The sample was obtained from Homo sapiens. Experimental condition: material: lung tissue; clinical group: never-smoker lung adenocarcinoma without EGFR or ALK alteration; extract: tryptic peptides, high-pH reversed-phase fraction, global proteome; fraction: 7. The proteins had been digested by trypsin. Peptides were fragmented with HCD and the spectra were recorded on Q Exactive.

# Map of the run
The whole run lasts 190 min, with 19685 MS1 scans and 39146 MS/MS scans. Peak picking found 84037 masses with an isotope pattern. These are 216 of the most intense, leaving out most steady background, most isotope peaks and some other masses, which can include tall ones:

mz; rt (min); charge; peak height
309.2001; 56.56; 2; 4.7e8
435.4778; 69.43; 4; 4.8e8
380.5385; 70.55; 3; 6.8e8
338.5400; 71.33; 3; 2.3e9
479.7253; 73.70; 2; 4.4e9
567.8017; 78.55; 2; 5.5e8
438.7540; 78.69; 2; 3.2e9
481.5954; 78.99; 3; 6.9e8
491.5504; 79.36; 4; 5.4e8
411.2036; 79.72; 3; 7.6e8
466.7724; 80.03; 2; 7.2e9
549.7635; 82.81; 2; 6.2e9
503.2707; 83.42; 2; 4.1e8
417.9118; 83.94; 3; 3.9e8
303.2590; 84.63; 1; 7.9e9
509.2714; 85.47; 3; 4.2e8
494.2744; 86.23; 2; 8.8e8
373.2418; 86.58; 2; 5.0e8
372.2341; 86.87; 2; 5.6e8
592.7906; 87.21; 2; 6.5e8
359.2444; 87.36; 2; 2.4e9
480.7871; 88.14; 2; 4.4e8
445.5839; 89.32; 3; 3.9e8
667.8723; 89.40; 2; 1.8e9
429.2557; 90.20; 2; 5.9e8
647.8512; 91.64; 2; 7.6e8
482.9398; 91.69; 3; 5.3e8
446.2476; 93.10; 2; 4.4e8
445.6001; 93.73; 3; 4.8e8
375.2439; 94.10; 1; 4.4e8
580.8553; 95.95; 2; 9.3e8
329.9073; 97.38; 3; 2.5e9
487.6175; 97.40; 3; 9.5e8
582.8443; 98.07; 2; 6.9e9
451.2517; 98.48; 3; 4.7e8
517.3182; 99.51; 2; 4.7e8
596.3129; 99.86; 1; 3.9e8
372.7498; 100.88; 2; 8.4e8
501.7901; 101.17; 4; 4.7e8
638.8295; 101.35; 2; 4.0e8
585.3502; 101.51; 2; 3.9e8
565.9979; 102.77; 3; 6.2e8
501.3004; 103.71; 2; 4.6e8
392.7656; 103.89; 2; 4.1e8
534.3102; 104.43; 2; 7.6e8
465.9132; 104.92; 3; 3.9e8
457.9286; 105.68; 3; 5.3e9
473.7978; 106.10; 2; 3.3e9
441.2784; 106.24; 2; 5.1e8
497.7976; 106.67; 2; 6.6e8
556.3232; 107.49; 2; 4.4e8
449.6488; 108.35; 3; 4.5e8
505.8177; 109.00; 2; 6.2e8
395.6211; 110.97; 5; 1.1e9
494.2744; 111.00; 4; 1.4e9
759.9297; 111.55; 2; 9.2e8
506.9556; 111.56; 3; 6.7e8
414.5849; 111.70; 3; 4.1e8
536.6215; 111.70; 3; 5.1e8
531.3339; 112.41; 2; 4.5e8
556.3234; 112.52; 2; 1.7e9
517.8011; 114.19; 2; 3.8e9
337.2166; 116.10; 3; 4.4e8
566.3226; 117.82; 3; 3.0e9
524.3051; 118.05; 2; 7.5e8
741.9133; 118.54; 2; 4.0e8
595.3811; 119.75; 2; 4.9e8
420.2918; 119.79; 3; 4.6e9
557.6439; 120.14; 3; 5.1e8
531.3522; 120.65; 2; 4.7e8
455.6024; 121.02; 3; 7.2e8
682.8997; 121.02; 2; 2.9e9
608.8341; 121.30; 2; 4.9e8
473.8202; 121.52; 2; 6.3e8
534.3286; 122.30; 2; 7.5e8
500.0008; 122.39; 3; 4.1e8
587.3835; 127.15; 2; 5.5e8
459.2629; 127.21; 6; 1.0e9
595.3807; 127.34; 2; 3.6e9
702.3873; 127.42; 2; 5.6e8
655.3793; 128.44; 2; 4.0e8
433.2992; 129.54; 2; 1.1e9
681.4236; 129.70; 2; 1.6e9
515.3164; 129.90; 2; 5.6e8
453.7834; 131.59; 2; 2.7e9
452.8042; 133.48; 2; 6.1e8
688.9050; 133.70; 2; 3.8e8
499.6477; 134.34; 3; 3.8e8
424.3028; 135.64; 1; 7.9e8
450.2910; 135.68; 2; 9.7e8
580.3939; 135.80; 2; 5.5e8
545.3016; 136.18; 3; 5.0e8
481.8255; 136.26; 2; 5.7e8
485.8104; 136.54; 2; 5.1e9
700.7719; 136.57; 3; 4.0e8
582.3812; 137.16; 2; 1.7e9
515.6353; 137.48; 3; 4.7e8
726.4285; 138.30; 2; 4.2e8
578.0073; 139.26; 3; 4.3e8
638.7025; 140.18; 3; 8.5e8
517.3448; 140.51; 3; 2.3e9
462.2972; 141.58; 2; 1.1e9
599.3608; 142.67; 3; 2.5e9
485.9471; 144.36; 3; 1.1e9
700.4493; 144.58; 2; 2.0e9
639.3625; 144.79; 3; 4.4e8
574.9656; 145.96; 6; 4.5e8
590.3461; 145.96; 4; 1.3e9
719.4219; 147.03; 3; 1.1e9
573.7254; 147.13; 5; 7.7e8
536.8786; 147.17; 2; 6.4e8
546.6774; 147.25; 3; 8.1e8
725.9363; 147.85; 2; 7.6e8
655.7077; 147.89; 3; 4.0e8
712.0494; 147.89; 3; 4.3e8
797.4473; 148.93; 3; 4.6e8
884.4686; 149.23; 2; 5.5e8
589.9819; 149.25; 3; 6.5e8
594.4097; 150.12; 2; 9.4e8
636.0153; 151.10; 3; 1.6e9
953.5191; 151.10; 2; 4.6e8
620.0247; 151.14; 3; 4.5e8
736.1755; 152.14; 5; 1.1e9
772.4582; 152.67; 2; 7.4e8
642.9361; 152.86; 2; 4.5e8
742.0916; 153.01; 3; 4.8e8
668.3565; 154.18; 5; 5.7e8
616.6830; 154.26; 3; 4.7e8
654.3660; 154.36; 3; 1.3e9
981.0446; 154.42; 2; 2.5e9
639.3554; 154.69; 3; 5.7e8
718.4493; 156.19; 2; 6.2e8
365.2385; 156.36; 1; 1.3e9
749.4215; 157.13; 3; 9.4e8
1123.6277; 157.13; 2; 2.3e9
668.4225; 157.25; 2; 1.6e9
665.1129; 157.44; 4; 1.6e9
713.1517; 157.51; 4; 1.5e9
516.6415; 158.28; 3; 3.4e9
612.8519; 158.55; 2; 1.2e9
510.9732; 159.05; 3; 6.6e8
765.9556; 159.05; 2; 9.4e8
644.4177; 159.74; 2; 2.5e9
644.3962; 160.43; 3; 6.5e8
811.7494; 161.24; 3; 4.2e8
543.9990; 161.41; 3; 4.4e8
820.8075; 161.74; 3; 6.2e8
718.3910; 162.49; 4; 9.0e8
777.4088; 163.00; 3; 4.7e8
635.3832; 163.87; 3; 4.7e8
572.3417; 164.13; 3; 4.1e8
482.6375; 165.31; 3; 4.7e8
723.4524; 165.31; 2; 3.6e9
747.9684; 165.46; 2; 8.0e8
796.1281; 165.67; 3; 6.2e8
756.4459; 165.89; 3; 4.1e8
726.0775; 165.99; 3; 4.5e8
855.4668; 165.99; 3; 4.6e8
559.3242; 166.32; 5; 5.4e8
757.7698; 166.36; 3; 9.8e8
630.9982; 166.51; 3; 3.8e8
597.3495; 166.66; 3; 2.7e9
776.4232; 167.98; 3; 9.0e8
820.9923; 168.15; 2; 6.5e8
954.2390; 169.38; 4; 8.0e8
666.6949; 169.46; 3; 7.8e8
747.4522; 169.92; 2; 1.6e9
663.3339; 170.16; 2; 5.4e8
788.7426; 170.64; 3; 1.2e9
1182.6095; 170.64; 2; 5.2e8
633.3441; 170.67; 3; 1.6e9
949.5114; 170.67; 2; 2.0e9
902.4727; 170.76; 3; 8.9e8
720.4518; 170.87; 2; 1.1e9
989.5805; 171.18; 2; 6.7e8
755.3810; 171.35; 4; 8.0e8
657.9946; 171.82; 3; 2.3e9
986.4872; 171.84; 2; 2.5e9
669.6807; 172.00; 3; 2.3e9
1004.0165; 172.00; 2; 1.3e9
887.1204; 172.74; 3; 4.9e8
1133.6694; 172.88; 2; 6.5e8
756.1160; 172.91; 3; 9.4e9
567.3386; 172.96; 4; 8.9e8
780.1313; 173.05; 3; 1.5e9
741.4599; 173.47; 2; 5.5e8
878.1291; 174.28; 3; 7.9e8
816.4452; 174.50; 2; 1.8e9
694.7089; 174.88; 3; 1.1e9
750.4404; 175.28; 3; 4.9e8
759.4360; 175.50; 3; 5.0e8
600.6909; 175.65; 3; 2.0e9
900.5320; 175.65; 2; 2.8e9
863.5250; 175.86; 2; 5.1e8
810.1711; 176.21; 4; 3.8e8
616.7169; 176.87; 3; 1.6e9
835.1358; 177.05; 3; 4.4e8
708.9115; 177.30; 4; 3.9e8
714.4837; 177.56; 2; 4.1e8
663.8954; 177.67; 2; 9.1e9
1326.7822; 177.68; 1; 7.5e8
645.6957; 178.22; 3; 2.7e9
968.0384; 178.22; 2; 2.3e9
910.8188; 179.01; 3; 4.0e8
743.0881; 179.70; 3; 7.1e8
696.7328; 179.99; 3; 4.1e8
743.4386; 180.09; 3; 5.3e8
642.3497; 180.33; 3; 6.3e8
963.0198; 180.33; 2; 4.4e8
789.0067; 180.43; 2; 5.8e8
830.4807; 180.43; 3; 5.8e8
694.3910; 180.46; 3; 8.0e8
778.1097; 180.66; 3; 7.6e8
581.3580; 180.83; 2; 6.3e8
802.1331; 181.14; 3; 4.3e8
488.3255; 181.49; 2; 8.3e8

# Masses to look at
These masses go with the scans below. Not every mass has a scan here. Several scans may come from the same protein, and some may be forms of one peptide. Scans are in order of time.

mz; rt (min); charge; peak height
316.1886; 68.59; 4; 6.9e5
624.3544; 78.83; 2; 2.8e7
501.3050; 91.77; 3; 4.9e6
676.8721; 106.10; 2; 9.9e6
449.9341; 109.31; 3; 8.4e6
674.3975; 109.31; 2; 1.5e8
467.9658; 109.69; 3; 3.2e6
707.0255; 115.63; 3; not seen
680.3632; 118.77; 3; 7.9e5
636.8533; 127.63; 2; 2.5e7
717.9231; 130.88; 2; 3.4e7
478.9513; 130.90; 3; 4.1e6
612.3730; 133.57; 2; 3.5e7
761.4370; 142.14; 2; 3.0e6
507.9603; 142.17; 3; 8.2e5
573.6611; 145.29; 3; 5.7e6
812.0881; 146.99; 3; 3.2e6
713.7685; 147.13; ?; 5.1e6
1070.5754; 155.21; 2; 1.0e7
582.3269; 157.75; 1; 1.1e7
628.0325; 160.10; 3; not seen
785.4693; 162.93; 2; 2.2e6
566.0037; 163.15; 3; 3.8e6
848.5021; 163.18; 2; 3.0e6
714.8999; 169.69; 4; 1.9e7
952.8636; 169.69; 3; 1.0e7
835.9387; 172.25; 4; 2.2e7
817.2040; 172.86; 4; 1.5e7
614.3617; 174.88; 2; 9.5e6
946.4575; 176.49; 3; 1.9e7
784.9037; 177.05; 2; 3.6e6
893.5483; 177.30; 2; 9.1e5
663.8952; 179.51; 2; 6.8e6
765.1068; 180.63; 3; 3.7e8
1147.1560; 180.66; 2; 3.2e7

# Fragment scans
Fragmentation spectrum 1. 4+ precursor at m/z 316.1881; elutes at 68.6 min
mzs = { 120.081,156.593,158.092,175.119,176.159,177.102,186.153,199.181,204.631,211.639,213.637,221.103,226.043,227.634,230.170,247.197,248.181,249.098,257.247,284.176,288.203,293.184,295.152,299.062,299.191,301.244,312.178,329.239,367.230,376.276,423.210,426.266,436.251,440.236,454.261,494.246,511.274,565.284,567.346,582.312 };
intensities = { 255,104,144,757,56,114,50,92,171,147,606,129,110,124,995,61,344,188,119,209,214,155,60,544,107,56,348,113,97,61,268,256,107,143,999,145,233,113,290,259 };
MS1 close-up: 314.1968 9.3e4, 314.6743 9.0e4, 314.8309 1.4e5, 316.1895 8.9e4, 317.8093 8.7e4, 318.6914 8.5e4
Proposed sequence: (tmt)-SHLLAAQHR
Probability correct: 99%
Fragment ions: 156.593: y(2) 2+; 158.092: y(1)-NH3; 175.119: y(1); 227.634: b(2) 2+; 230.170: cleaved tag; 284.176: b(3) 2+; 295.152: y(2)-NH3; 312.178: y(2); 367.230: b(5)-H2O 2+; 423.210: y(3)-NH3; 426.266: a(2); 436.251: b(2)-H2O; 440.236: y(3); 454.261: b(2); 494.246: y(4)-NH3; 511.274: y(4); 565.284: y(5)-NH3; 567.346: b(3); 582.312: y(5)

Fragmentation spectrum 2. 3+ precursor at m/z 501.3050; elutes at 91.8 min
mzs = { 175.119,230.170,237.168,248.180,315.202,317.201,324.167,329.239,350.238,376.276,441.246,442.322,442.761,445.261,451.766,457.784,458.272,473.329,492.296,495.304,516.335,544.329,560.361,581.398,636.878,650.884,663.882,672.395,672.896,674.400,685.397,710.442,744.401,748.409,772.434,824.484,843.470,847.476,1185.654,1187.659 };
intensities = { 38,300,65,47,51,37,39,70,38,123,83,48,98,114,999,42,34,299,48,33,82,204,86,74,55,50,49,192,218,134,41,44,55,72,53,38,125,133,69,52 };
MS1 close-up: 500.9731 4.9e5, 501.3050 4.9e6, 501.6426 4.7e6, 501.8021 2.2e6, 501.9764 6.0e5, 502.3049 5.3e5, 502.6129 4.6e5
Proposed sequence: (tmt)-VLRENTSPK(tmt)
Probability correct: 90%
Fragment ions: 230.170: cleaved tag; 237.168: y(2) 2+; 329.239: b(1); 376.276: y(1); 442.322: b(2); 473.329: y(2); 495.304: prec-H2O 3+; 560.361: y(3); 581.398: b(3)-NH3; 710.442: b(4)-NH3; 824.484: b(5)-NH3

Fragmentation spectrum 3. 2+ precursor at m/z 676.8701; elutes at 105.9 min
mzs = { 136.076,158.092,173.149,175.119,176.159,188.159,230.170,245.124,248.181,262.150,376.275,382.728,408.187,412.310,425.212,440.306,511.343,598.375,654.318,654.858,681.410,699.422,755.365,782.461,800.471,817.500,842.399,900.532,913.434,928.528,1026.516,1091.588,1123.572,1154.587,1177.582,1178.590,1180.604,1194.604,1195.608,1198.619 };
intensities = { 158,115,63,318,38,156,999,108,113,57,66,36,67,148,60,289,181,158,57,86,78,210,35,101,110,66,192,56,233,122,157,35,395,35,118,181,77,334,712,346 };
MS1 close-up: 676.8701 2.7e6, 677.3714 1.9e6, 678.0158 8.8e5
Proposed sequence: (tmt)-PLASTTQYSR
Probability correct: 99%
Fragment ions: 136.076: immonium Y; 158.092: y(1)-NH3; 175.119: y(1); 230.170: cleaved tag; 245.124: y(2)-NH3; 262.150: y(2); 408.187: y(3)-NH3; 412.310: a(2); 425.212: y(3); 440.306: b(2); 511.343: b(3); 598.375: b(4); 654.318: y(5); 681.410: b(5)-H2O; 699.422: b(5); 755.365: y(6); 782.461: b(6)-H2O; 800.471: b(6); 842.399: y(7); 900.532: a(7); 913.434: y(8); 928.528: b(7); 1026.516: y(9); 1091.588: b(8)

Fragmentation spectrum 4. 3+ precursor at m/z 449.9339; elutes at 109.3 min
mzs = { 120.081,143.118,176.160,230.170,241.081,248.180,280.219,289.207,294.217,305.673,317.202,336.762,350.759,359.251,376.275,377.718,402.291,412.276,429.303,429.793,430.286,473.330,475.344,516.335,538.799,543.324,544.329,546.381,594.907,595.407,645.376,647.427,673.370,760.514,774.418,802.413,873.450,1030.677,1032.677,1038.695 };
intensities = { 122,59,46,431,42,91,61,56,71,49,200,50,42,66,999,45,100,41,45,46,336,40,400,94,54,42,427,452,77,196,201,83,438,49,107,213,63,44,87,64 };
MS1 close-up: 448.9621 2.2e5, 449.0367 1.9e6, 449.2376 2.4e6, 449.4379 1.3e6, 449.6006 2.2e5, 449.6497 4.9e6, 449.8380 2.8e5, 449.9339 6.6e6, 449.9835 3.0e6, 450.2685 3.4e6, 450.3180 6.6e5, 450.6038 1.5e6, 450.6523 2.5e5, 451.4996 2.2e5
Proposed sequence: (tmt)-SLNEEAVK(tmt)
Probability correct: 99%
Fragment ions: 230.170: cleaved tag; 289.207: a(1); 317.202: b(1); 359.251: y(1)-NH3; 376.275: y(1); 402.291: a(2); 412.276: b(2)-H2O; 430.286: b(2); 475.344: y(2); 516.335: a(3); 544.329: b(3); 546.381: y(3); 645.376: a(4); 673.370: b(4); 774.418: a(5); 802.413: b(5); 873.450: b(6)

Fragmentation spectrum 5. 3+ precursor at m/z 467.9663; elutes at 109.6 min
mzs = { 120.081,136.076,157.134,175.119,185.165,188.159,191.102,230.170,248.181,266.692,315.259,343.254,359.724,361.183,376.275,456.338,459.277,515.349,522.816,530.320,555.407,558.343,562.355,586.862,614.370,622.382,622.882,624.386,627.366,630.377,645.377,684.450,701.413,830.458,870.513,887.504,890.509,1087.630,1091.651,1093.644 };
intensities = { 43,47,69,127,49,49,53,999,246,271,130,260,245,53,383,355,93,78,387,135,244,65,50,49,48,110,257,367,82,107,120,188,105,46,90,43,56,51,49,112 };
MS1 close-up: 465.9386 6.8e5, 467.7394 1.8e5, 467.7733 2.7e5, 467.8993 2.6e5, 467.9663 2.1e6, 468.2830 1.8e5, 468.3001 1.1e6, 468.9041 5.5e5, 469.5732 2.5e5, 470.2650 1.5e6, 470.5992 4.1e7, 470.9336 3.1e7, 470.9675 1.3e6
Proposed sequence: (tmt)-IIVEADRK(tmt)
Probability correct: 99%
Fragment ions: 230.170: cleaved tag; 266.692: y(2) 2+; 315.259: a(1); 343.254: b(1); 359.724: y(4) 2+; 376.275: y(1); 456.338: b(2); 515.349: y(2)-NH3; 530.320: y(7) 2+; 555.407: b(3); 630.377: y(3)-NH3; 684.450: b(4); 701.413: y(4)-NH3; 830.458: y(5)-NH3; 870.513: b(6)

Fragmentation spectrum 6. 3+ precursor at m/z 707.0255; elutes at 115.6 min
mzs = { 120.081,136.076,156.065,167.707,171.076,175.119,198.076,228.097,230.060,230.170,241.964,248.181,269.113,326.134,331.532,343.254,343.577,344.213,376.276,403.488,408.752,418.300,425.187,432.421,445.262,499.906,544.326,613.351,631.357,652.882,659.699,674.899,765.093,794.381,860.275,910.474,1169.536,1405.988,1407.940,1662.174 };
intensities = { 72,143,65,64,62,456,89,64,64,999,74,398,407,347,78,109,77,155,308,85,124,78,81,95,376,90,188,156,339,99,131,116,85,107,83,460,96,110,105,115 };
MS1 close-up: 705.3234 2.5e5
Proposed sequence: unknown

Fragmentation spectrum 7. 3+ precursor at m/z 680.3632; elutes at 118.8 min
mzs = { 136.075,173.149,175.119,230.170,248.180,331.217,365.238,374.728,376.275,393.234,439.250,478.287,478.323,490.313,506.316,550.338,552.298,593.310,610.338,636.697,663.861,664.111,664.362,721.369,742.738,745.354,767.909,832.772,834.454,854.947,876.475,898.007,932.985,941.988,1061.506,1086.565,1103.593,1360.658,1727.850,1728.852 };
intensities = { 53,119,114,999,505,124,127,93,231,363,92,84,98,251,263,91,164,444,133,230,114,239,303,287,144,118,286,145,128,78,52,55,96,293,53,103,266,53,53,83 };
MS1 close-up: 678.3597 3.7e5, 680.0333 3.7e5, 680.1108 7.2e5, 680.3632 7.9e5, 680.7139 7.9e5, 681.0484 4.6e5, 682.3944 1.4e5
Proposed sequence: (tmt)-TFDQLTPEESK(tmt)ER with an M+1 precursor
Probability correct: 85%
Also possible: other (confidence 15%)
Fragment ions: 175.119: y(1); 230.170: cleaved tag; 331.217: b(1); 374.728: y(4) 2+; 439.250: y(5) 2+; 478.287: b(2); 552.298: y(7) 2+; 593.310: b(3); 721.369: b(4); 834.454: b(5); 1086.565: y(7)-NH3; 1103.593: y(7); 1360.658: b(10)-NH3

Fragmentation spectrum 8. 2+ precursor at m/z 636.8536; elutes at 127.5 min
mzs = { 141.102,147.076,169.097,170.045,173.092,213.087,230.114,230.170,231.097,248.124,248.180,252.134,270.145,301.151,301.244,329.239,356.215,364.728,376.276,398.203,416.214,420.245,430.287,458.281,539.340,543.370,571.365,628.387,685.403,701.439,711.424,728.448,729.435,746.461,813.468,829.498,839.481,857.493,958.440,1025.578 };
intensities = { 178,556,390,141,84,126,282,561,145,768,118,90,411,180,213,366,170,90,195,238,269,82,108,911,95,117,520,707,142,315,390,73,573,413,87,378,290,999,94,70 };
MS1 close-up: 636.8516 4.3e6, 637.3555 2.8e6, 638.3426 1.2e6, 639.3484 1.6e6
Proposed sequence: (tmt)-VELGTQPATQ
Probability correct: 99%
Fragment ions: 141.102: internal PA-CO; 147.076: y(1); 169.097: internal PA; 173.092: internal AT; 230.114: y(2)-H2O; 230.170: cleaved tag; 231.097: y(2)-NH3; 248.124: y(2); 252.134: internal PAT-H2O; 270.145: internal PAT; 301.151: y(3)-H2O; 301.244: a(1); 329.239: b(1); 398.203: y(4)-H2O; 416.214: y(4); 430.287: a(2); 458.281: b(2); 543.370: a(3); 571.365: b(3); 628.387: b(4); 701.439: a(5); 711.424: b(5)-H2O; 729.435: b(5); 829.498: a(6); 839.481: b(6)-H2O; 857.493: b(6); 1025.578: b(8)

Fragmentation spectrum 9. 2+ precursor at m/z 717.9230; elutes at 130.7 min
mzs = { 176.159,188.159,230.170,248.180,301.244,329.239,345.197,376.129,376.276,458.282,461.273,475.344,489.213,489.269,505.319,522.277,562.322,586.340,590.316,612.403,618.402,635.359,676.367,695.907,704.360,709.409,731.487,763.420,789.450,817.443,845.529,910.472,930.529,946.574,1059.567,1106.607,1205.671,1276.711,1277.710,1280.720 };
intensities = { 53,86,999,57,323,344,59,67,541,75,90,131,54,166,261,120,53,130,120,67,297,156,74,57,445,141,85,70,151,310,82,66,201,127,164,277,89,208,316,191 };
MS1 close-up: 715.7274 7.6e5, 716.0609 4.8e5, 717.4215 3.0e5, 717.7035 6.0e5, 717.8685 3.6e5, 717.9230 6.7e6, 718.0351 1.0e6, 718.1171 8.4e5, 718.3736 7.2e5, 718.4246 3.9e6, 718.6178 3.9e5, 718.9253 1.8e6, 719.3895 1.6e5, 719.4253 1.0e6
Proposed sequence: (tmt)-VC(cam)TNIIEK(tmt)
Probability correct: 99%
Fragment ions: 230.170: cleaved tag; 301.244: a(1); 329.239: b(1); 376.129: internal C(cam)TN; 376.276: y(1); 461.273: a(2); 489.213: internal C(cam)TNI; 489.269: b(2); 505.319: y(2); 562.322: a(3); 590.316: b(3); 618.402: y(3); 676.367: a(4); 704.360: b(4); 709.409: prec-NH3 2+; 731.487: y(4); 789.450: a(5); 817.443: b(5); 845.529: y(5); 930.529: b(6); 946.574: y(6); 1059.567: b(7); 1106.607: y(7)

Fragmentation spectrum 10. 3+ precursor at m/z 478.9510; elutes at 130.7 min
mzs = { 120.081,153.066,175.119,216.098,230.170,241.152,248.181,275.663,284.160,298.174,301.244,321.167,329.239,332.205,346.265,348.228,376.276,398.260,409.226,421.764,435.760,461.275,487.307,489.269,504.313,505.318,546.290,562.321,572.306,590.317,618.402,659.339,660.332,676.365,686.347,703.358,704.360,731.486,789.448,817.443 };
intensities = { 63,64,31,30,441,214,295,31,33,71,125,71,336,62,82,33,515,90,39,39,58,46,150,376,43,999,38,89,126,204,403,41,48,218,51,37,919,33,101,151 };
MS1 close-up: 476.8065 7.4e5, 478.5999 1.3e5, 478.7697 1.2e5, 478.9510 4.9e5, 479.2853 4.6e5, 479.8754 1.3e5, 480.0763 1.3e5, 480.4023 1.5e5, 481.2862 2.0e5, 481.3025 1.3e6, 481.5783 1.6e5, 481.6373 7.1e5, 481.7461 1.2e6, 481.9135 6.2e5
Same neutral mass as scan 9, in a different charge state and at about the same time. The peaks in common include that scan's b(2), b(3), b(4), b(5), y(1), y(2), y(3) and y(4).
Proposed sequence: (tmt)-VC(cam)TNIIEK(tmt)
Probability correct: 99%
Fragment ions: 216.098: internal TN; 230.170: cleaved tag; 301.244: a(1); 329.239: b(1); 376.276: y(1); 461.275: a(2); 487.307: y(2)-H2O; 489.269: b(2); 505.318: y(2); 562.321: a(3); 572.306: b(3)-H2O; 590.317: b(3); 618.402: y(3); 676.365: a(4); 686.347: b(4)-H2O; 704.360: b(4); 731.486: y(4); 789.448: a(5); 817.443: b(5)

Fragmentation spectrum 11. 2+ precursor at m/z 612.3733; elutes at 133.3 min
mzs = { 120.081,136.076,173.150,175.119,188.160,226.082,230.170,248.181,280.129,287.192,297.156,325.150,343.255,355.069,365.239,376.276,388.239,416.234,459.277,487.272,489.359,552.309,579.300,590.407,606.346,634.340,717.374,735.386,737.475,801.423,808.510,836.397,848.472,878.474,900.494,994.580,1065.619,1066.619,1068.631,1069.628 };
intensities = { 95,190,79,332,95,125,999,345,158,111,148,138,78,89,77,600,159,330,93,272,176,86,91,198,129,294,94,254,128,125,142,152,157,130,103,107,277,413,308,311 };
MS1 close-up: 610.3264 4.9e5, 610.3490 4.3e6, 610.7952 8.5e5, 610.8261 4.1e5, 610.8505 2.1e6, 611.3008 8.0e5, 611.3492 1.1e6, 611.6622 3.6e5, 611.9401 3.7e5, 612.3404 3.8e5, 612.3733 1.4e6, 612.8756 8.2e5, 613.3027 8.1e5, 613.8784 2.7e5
Proposed sequence: (tmt)-GEAFTLK(tmt)
Probability correct: 99%
Fragment ions: 120.081: immonium F; 230.170: cleaved tag; 287.192: b(1); 376.276: y(1); 388.239: a(2); 416.234: b(2); 459.277: a(3); 487.272: b(3); 489.359: y(2); 590.407: y(3); 606.346: a(4); 634.340: b(4); 717.374: b(5)-H2O; 735.386: b(5); 737.475: y(4); 808.510: y(5); 848.472: b(6)

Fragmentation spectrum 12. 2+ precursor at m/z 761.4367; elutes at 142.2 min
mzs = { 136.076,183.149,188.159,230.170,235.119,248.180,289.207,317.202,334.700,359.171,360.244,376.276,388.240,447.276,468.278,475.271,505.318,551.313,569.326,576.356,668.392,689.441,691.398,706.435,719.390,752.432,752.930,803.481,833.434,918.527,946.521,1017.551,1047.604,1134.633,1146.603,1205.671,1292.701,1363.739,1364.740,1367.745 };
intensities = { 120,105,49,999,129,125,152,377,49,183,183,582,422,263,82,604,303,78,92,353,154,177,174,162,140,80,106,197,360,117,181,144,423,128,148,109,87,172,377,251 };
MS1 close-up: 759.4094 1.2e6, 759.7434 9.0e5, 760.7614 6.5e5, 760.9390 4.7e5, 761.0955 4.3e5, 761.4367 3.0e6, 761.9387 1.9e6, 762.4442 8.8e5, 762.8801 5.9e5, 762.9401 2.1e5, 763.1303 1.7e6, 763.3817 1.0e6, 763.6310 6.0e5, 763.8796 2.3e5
Proposed sequence: (tmt)-SASPFNLAEK(tmt)
Probability correct: 99%
Fragment ions: 230.170: cleaved tag; 289.207: a(1); 317.202: b(1); 359.171: internal PFN; 360.244: a(2); 376.276: y(1); 388.240: b(2); 447.276: a(3); 475.271: b(3); 505.318: y(2); 576.356: y(3); 689.441: y(4); 691.398: a(5); 719.390: b(5); 752.432: prec-H2O 2+; 752.930: prec-NH3 2+; 803.481: y(5); 833.434: b(6); 918.527: a(7); 946.521: b(7); 1017.551: b(8); 1047.604: y(7); 1134.633: y(8); 1146.603: b(9); 1205.671: y(9)

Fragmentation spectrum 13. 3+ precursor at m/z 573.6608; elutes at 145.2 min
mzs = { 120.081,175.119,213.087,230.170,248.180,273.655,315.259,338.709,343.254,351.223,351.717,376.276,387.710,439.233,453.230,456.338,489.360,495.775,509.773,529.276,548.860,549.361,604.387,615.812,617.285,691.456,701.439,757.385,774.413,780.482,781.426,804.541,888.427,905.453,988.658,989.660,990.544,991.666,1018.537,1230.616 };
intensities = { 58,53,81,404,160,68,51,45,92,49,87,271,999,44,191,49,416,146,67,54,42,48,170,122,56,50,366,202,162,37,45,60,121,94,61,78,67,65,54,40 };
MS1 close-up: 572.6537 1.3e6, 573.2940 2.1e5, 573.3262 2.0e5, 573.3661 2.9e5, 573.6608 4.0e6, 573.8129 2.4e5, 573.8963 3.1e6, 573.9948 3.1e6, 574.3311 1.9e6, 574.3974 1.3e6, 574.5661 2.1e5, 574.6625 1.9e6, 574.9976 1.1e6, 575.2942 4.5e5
Proposed sequence: (tmt)-C(cam)RLDMIPDLK(tmt)
Probability correct: 99%
Fragment ions: 213.087: internal PD; 230.170: cleaved tag; 273.655: b(2) 2+; 351.223: y(4) 2+; 376.276: y(1); 387.710: b(4) 2+; 453.230: b(5) 2+; 489.360: y(2); 509.773: b(6) 2+; 529.276: b(2)-NH3; 604.387: y(3); 615.812: b(8) 2+; 701.439: y(4); 757.385: b(4)-NH3; 774.413: b(4); 888.427: b(5)-NH3; 905.453: b(5); 990.544: a(6); 1018.537: b(6); 1230.616: b(8)

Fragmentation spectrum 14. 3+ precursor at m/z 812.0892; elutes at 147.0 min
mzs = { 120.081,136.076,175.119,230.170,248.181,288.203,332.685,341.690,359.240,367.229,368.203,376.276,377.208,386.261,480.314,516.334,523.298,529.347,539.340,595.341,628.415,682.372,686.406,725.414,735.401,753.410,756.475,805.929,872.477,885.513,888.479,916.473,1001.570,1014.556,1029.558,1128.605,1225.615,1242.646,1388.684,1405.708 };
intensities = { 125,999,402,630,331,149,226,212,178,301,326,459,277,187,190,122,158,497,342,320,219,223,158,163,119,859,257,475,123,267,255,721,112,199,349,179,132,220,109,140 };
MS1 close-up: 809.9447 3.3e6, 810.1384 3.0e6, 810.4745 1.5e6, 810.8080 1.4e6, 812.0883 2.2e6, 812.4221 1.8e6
Proposed sequence: (tmt)-HIDSAYLYNNEEQVGLAIR
Probability correct: 99%
Fragment ions: 136.076: immonium Y; 175.119: y(1); 230.170: cleaved tag; 288.203: y(2); 332.685: b(4)-H2O 2+; 341.690: b(4) 2+; 359.240: y(3); 367.229: b(1); 368.203: b(5)-H2O 2+; 377.208: b(5) 2+; 480.314: b(2); 529.347: y(5); 595.341: b(3); 628.415: y(6); 682.372: b(4); 725.414: a(5); 735.401: b(5)-H2O; 753.410: b(5); 756.475: y(7); 885.513: y(8); 888.479: a(6); 916.473: b(6); 1014.556: y(9); 1029.558: b(7); 1128.605: y(10); 1225.615: y(11)-NH3; 1242.646: y(11); 1388.684: y(12)-NH3; 1405.708: y(12)

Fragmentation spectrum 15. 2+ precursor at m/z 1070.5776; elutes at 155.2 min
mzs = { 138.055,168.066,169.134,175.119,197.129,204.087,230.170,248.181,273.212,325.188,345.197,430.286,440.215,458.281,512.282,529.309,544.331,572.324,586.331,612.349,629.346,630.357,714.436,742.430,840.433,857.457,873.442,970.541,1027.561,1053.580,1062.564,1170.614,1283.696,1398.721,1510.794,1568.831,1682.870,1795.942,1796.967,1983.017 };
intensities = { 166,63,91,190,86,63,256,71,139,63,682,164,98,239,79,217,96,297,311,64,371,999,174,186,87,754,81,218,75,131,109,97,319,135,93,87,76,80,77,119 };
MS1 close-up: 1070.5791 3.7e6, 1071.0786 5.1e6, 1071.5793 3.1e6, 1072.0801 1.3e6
Proposed sequence: (tmt)-DLNGIDLTPVQDTPVASR
Probability correct: 99%
Fragment ions: 169.134: internal PV-CO; 175.119: y(1); 197.129: internal PV; 230.170: cleaved tag; 325.188: internal PVQ; 345.197: b(1); 430.286: a(2); 440.215: internal PVQD; 458.281: b(2); 512.282: y(5)-NH3; 529.309: y(5); 544.331: a(3); 572.324: b(3); 612.349: y(6)-H2O; 629.346: b(4); 630.357: y(6); 714.436: a(5); 742.430: b(5); 840.433: b(6)-NH3; 857.457: b(6); 873.442: y(8); 970.541: b(7); 1053.580: b(8)-H2O; 1170.614: y(11); 1283.696: y(12); 1398.721: y(13); 1510.794: b(12); 1568.831: y(15); 1682.870: y(16); 1795.942: y(17)

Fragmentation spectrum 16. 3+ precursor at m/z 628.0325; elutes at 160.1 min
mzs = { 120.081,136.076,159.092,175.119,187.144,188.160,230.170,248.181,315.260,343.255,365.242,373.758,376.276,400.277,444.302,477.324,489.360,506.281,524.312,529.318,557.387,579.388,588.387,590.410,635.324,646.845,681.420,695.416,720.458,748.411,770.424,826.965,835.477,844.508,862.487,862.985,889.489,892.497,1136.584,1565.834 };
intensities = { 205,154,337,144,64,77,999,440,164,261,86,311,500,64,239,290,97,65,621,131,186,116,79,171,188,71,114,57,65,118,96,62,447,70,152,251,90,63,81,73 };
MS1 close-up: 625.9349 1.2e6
Proposed sequence: (tmt)-LTIYDWDRLTK(tmt)
Probability correct: 99%
Fragment ions: 136.076: immonium Y; 159.092: immonium W; 230.170: cleaved tag; 315.260: a(1); 343.255: b(1); 365.242: y(4)-NH3 2+; 373.758: y(4) 2+; 376.276: y(1); 444.302: b(2); 477.324: y(2); 524.312: y(6) 2+; 557.387: b(3); 590.410: y(3); 646.845: b(8) 2+; 770.424: y(10) 2+; 835.477: b(5); 844.508: y(5)-NH3; 1136.584: b(7)

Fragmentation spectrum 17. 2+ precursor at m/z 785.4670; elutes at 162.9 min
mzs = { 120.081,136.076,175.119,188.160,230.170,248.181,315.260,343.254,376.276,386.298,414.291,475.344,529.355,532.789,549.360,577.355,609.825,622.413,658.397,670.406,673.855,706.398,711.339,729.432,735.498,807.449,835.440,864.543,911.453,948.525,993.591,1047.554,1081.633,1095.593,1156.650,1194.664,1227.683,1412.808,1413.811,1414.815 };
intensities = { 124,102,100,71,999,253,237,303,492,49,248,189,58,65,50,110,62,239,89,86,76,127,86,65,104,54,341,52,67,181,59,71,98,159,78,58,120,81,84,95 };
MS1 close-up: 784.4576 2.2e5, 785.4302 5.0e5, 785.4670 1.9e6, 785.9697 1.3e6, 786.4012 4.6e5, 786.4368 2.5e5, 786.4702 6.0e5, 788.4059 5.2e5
Proposed sequence: (tmt)-IAYEEIFVK(tmt)
Probability correct: 99%
Fragment ions: 120.081: immonium F; 136.076: immonium Y; 230.170: cleaved tag; 315.260: a(1); 343.254: b(1); 376.276: y(1); 386.298: a(2); 414.291: b(2); 475.344: y(2); 549.360: a(3); 577.355: b(3); 622.413: y(3); 706.398: b(4); 735.498: y(4); 807.449: a(5); 835.440: b(5); 864.543: y(5); 948.525: b(6); 993.591: y(6); 1095.593: b(7); 1156.650: y(7); 1194.664: b(8); 1227.683: y(8)

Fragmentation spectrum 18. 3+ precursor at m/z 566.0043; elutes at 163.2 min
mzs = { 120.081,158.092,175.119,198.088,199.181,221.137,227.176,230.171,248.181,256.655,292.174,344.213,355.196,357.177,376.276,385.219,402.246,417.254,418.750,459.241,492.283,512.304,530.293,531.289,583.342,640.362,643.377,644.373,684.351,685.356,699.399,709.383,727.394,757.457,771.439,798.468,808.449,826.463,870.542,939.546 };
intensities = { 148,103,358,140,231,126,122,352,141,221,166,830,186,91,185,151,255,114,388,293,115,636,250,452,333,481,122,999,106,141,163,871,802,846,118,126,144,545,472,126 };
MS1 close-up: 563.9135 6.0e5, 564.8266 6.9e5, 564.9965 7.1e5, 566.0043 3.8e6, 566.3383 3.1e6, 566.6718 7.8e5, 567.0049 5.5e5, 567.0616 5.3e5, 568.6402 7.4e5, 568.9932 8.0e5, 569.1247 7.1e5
Proposed sequence: (tmt)-NPAAGSVILLENLR
Probability correct: 99%
Fragment ions: 158.092: y(1)-NH3; 175.119: y(1); 199.181: internal IL-CO; 227.176: internal IL; 230.171: cleaved tag; 344.213: b(1); 357.177: internal LEN; 385.219: y(3)-NH3; 402.246: y(3); 512.304: b(3); 531.289: y(4); 583.342: b(4); 640.362: b(5); 644.373: y(5); 699.399: a(6); 709.383: b(6)-H2O; 727.394: b(6); 757.457: y(6); 798.468: a(7); 808.449: b(7)-H2O; 826.463: b(7); 870.542: y(7); 939.546: b(8)

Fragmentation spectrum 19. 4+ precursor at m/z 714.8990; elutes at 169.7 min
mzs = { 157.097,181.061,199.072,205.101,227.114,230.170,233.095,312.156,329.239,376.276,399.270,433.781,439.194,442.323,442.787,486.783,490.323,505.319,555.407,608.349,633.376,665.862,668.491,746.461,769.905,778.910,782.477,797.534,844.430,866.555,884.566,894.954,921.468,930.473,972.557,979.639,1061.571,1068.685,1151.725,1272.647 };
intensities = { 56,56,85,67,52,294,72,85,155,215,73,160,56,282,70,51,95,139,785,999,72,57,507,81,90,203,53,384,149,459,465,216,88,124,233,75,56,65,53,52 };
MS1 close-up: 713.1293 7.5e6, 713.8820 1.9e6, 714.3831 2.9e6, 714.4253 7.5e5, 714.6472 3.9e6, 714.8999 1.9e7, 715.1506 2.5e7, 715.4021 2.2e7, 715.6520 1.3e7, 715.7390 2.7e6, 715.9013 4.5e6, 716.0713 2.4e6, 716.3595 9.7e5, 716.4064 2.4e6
Proposed sequence: (tmt)-VLLIESLATMEPDSRPELQEK(tmt)
Probability correct: 99%
Fragment ions: 205.101: internal TM-CO; 230.170: cleaved tag; 233.095: internal TM; 329.239: b(1); 376.276: y(1); 442.323: b(2); 486.783: y(6) 2+; 505.319: y(2); 555.407: b(3); 608.349: y(8) 2+; 633.376: y(3); 665.862: y(9) 2+; 668.491: b(4); 746.461: y(4); 769.905: y(11)-H2O 2+; 778.910: y(11) 2+; 797.534: b(5); 844.430: y(12) 2+; 866.555: b(6)-H2O; 884.566: b(6); 894.954: y(13) 2+; 921.468: y(14)-H2O 2+; 930.473: y(14) 2+; 972.557: y(6); 979.639: b(7)-H2O; 1068.685: b(8); 1151.725: b(9)-H2O

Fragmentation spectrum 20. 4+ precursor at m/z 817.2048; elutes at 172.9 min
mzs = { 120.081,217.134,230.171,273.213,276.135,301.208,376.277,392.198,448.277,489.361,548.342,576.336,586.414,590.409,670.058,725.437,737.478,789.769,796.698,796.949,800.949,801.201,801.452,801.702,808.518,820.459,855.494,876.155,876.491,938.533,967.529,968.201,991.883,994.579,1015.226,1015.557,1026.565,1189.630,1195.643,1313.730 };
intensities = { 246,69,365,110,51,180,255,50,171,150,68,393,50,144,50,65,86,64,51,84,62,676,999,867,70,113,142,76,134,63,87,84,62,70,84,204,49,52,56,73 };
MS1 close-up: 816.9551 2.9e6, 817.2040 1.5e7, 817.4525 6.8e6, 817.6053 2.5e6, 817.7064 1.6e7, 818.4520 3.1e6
Compared with scan 11, the neutral mass is about 2042.06 Da heavier. Shared peaks include that scan's y(1), y(2), y(3), y(4) and y(5).
Proposed sequence: (tmt)-AFQPFFVELTM(ox)PYSVIRGEAFTLK(tmt)
Probability correct: 90%
Fragment ions: 120.081: immonium F; 230.171: cleaved tag; 273.213: a(1); 301.208: b(1); 376.277: y(1); 392.198: internal PFF; 448.277: b(2); 489.361: y(2); 548.342: a(3); 576.336: b(3); 590.409: y(3); 725.437: y(11) 2+; 737.478: y(4); 801.201: prec-CH4SO 4+; 801.452: prec-CH4SO 4+ M+1; 801.702: prec-CH4SO 4+ M+2; 808.518: y(5); 820.459: b(5); 855.494: y(13) 2+; 967.529: b(6); 994.579: y(7); 1195.643: b(8)

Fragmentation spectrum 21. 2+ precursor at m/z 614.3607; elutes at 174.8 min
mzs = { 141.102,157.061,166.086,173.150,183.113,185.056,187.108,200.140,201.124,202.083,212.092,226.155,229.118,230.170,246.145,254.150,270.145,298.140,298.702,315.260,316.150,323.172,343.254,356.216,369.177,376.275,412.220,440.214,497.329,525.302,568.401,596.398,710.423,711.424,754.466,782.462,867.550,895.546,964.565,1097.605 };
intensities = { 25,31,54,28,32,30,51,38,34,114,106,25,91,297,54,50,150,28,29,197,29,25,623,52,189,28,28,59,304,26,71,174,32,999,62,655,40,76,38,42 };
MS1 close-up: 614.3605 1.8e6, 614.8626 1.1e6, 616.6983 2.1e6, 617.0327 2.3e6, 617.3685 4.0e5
Proposed sequence: (tmt)-LPGVDALSNI
Probability correct: 99%
Fragment ions: 183.113: internal LS-H2O; 201.124: internal LS; 202.083: internal SN; 229.118: y(2)-NH3; 230.170: cleaved tag; 246.145: y(2); 254.150: internal PGV; 315.260: a(1); 316.150: y(3)-NH3; 343.254: b(1); 369.177: internal PGVD; 440.214: internal PGVDA; 497.329: b(3); 568.401: a(4); 596.398: b(4); 711.424: b(5); 754.466: a(6); 782.462: b(6); 867.550: a(7); 895.546: b(7); 964.565: b(8)-H2O

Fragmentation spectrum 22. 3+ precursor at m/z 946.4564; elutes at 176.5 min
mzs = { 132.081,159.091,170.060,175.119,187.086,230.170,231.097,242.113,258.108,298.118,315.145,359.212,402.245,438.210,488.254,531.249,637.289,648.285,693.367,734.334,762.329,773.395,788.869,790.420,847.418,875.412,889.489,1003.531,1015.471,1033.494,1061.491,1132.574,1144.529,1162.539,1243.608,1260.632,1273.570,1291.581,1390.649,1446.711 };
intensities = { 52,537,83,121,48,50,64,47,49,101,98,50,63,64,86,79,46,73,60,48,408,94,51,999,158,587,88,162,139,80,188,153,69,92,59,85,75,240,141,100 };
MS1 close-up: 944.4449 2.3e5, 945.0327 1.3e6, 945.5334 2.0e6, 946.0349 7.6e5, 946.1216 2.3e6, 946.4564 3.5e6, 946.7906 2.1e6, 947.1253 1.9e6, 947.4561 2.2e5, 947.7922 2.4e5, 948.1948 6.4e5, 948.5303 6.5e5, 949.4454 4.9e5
Proposed sequence: (tmt)-EEC(cam)NLWTEVWQENVPGSFGGIR with an M+1 precursor
Probability correct: 99%
Fragment ions: 159.091: immonium W; 175.119: y(1); 230.170: cleaved tag; 231.097: internal TE; 242.113: internal PGS; 258.108: internal QE; 315.145: internal WQ; 359.212: b(1); 402.245: y(4); 488.254: b(2); 648.285: b(3); 693.367: y(7); 734.334: a(4); 762.329: b(4); 773.395: y(14) 2+; 790.420: y(8); 847.418: a(5); 875.412: b(5); 889.489: y(9); 1003.531: y(10); 1033.494: a(6); 1061.491: b(6); 1132.574: y(11); 1144.529: b(7)-H2O; 1162.539: b(7); 1243.608: y(12)-NH3; 1260.632: y(12); 1273.570: b(8)-H2O; 1291.581: b(8); 1390.649: b(9); 1446.711: y(13)

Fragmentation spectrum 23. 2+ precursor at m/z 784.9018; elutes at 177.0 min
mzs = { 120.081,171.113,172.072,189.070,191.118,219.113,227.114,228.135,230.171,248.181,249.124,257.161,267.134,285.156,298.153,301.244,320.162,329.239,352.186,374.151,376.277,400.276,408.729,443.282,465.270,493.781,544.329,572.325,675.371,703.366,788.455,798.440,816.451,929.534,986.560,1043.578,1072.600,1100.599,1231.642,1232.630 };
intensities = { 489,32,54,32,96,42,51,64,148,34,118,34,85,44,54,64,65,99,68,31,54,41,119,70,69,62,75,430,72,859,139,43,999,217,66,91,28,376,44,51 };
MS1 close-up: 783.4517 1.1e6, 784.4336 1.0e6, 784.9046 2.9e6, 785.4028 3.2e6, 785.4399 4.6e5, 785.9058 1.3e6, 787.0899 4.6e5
Proposed sequence: (tmt)-VNEMIIGGGMAFT
Probability correct: 99%
Fragment ions: 120.081: immonium F; 171.113: internal IG; 172.072: internal GGG; 189.070: internal GM; 191.118: internal AF-CO; 219.113: internal AF; 228.135: internal IGG; 230.171: cleaved tag; 249.124: y(2)-H2O; 267.134: y(2); 285.156: internal IGGG; 301.244: a(1); 320.162: y(3)-H2O; 329.239: b(1); 443.282: b(2); 544.329: a(3); 572.325: b(3); 675.371: a(4); 703.366: b(4); 788.455: a(5); 798.440: b(5)-H2O; 816.451: b(5); 929.534: b(6); 986.560: b(7); 1043.578: b(8); 1072.600: a(9); 1100.599: b(9); 1231.642: b(10)

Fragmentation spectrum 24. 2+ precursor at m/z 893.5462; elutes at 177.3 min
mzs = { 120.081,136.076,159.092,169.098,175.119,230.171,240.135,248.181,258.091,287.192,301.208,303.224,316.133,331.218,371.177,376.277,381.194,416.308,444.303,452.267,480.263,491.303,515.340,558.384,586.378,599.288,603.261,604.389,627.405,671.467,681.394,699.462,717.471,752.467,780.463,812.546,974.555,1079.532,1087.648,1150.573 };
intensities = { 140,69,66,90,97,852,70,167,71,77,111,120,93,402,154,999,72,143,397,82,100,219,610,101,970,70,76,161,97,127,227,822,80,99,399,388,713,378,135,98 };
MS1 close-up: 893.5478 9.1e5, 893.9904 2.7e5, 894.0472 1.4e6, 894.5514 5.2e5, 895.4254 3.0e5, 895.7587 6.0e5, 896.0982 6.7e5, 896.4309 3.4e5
Proposed sequence: (tmt)-TIAALLPC(cam)LLDK(tmt)
Probability correct: 99%
Fragment ions: 230.171: cleaved tag; 258.091: internal PC(cam); 303.224: a(1); 331.218: b(1); 371.177: internal LPC(cam); 376.277: y(1); 416.308: a(2); 444.303: b(2); 491.303: y(2); 515.340: b(3); 558.384: a(4); 586.378: b(4); 599.288: internal PC(cam)LLD; 604.389: y(3); 671.467: a(5); 699.462: b(5); 717.471: y(4); 812.546: b(6); 974.555: y(6); 1087.648: y(7)

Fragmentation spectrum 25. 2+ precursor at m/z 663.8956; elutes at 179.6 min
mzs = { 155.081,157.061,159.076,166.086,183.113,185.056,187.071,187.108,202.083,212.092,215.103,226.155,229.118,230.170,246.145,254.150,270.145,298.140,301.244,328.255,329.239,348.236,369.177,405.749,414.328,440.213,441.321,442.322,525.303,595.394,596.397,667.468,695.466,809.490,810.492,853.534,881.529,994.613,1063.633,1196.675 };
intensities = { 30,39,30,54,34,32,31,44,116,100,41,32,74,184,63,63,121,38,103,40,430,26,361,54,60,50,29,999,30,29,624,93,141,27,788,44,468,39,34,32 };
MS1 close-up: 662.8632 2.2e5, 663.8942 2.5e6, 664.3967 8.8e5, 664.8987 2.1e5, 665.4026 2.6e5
Compared with scan 21, this peptide measures about 99.07 Da heavier. The peaks in common include that scan's y(2). Shifted by that mass: that scan's b(1) to 442.322 (b(2) here), b(3) to 596.397 (b(4) here), b(4) to 695.466 (b(5) here), b(5) to 810.492 (b(6) here), b(6) to 881.529 (b(7) here).
Proposed sequence: (tmt)-VLPGVDALSNI
Probability correct: 99%
Fragment ions: 155.081: internal PG; 159.076: internal DA-CO; 187.071: internal DA; 187.108: internal VD-CO; 202.083: internal SN; 215.103: internal VD; 229.118: y(2)-NH3; 230.170: cleaved tag; 246.145: y(2); 254.150: internal PGV; 301.244: a(1); 329.239: b(1); 369.177: internal PGVD; 414.328: a(2); 440.213: internal PGVDA; 442.322: b(2); 596.397: b(4); 667.468: a(5); 695.466: b(5); 810.492: b(6); 853.534: a(7); 881.529: b(7); 994.613: b(8); 1063.633: b(9)-H2O

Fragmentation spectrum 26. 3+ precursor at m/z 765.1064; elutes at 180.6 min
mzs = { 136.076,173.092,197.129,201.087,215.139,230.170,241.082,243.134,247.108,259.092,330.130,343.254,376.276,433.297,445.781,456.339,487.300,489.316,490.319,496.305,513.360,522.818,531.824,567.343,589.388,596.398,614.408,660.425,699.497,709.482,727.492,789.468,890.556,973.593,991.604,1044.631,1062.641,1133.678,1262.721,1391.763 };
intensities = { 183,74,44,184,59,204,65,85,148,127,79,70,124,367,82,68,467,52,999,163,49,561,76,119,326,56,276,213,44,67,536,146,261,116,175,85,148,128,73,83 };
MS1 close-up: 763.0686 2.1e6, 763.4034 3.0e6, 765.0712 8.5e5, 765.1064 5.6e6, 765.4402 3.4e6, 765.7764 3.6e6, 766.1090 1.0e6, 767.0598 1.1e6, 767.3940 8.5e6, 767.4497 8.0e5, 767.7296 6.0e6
Proposed sequence: (tmt)-LLGTIYTAAEEIEAVGGK(tmt)
Probability correct: 99%
Fragment ions: 136.076: immonium Y; 173.092: internal TA; 197.129: internal TI-H2O; 201.087: internal AE; 215.139: internal TI; 230.170: cleaved tag; 241.082: internal EE-H2O; 243.134: internal EI; 259.092: internal EE; 330.130: internal AEE; 343.254: b(1); 376.276: y(1); 433.297: y(2); 456.339: b(2); 490.319: y(3); 513.360: b(3); 589.388: y(4); 596.398: b(4)-H2O; 614.408: b(4); 660.425: y(5); 699.497: a(5); 709.482: b(5)-H2O; 727.492: b(5); 789.468: y(6); 890.556: b(6); 973.593: b(7)-H2O; 991.604: b(7); 1044.631: b(8)-H2O; 1062.641: b(8); 1133.678: b(9); 1262.721: b(10); 1391.763: b(11)

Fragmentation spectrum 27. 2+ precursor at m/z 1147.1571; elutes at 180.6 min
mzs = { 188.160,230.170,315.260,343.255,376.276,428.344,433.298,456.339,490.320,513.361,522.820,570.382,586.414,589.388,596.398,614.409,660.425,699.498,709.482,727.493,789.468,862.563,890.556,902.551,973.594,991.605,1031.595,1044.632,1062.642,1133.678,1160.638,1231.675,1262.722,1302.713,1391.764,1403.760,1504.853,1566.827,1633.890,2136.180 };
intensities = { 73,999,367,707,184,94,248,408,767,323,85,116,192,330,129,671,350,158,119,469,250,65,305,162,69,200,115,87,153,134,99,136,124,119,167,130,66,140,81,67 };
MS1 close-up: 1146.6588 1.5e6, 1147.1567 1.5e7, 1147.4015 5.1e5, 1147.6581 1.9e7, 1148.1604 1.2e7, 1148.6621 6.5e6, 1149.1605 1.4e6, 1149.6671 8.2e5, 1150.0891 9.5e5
Same neutral mass as scan 26, at another charge and at about the same time. Shared peaks include that scan's b(10), b(11), y(1), y(2), y(3), y(4), y(5) and y(6).
Proposed sequence: (tmt)-LLGTIYTAAEEIEAVGGK(tmt)
Probability correct: 99%
Fragment ions: 230.170: cleaved tag; 315.260: a(1); 343.255: b(1); 376.276: y(1); 428.344: a(2); 433.298: y(2); 456.339: b(2); 490.320: y(3); 513.361: b(3); 586.414: a(4); 589.388: y(4); 596.398: b(4)-H2O; 614.409: b(4); 660.425: y(5); 699.498: a(5); 709.482: b(5)-H2O; 727.493: b(5); 789.468: y(6); 862.563: a(6); 890.556: b(6); 902.551: y(7); 973.594: b(7)-H2O; 991.605: b(7); 1031.595: y(8); 1044.632: b(8)-H2O; 1062.642: b(8); 1133.678: b(9); 1160.638: y(9); 1231.675: y(10); 1262.722: b(10); 1302.713: y(11); 1391.764: b(11); 1403.760: y(12); 1504.853: b(12); 1566.827: y(13); 1633.890: b(13)

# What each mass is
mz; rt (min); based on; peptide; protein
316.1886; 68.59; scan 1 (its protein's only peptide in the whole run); (tmt)-SHLLAAQHR; DOK3 (rests on one peptide)
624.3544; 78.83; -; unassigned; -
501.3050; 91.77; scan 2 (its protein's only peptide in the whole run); (tmt)-VLRENTSPK(tmt); ERBB2 (rests on one peptide)
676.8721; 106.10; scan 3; (tmt)-PLASTTQYSR; MYOF (or a close relative)
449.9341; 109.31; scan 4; (tmt)-SLNEEAVK(tmt); A2M
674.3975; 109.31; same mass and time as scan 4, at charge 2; (tmt)-SLNEEAVK(tmt); A2M
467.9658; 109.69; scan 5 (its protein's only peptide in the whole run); (tmt)-IIVEADRK(tmt); POLR3B (rests on one peptide)
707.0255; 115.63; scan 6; unassigned; -
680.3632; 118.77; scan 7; (tmt)-TFDQLTPEESK(tmt)ER with an M+1 precursor; CALU
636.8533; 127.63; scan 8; (tmt)-VELGTQPATQ; APOA2
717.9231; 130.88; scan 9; (tmt)-VC(cam)TNIIEK(tmt); MYOF
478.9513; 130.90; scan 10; (tmt)-VC(cam)TNIIEK(tmt); MYOF
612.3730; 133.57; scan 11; (tmt)-GEAFTLK(tmt); A2M
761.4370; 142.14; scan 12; (tmt)-SASPFNLAEK(tmt); ECPAS
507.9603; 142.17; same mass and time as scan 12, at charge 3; (tmt)-SASPFNLAEK(tmt); ECPAS
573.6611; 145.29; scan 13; (tmt)-C(cam)RLDMIPDLK(tmt); MYOF
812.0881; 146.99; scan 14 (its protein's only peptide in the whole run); (tmt)-HIDSAYLYNNEEQVGLAIR; AKR1C4 (rests on one peptide)
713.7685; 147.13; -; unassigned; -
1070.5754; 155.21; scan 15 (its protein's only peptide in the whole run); (tmt)-DLNGIDLTPVQDTPVASR; AIDA (rests on one peptide)
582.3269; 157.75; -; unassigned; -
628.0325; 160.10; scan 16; (tmt)-LTIYDWDRLTK(tmt); MYOF
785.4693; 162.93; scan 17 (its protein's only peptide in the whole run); (tmt)-IAYEEIFVK(tmt); TFPI (rests on one peptide)
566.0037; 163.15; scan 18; (tmt)-NPAAGSVILLENLR; PGK1
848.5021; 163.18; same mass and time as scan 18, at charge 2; (tmt)-NPAAGSVILLENLR; PGK1
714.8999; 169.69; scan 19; (tmt)-VLLIESLATMEPDSRPELQEK(tmt); ECPAS
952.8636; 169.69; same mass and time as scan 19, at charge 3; (tmt)-VLLIESLATMEPDSRPELQEK(tmt); ECPAS
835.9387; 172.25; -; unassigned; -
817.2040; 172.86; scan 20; (tmt)-AFQPFFVELTM(ox)PYSVIRGEAFTLK(tmt); A2M
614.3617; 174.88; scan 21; (tmt)-LPGVDALSNI; PGK1
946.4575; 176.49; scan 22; (tmt)-EEC(cam)NLWTEVWQENVPGSFGGIR with an M+1 precursor; ECPAS
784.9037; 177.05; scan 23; (tmt)-VNEMIIGGGMAFT; PGK1
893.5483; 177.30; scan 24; (tmt)-TIAALLPC(cam)LLDK(tmt); ECPAS
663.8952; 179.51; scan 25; (tmt)-VLPGVDALSNI; PGK1
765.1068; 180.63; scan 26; (tmt)-LLGTIYTAAEEIEAVGGK(tmt); HSDL2
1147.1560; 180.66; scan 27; (tmt)-LLGTIYTAAEEIEAVGGK(tmt); HSDL2

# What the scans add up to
- Scans 3, 9, 10, 13 and 16: 4 peptides of Myoferlin (MYOF, Q9NZM1). These scans cover residues 408-415, 440-450, 612-621 and 1919-1928 of its 2061 residues. 1 of the peptides could also come from a close relative.
- Scans 4, 11 and 20: 3 peptides of Alpha-2-macroglobulin (A2M, P01023). These scans cover residues 788-811 and 1169-1176 of its 1474 residues.
- Scans 12, 19, 22 and 24: 4 peptides of Proteasome adapter and scaffold protein ECM29 (ECPAS, Q5VYK3). These scans cover residues 157-166, 1250-1261, 1501-1522 and 1813-1833 of its 1845 residues.
- Scans 18, 21, 23 and 25: 4 peptides of Phosphoglycerate kinase 1 (PGK1, P00558). These scans cover residues 110-123, 231-243 and 407-417 of its 417 residues.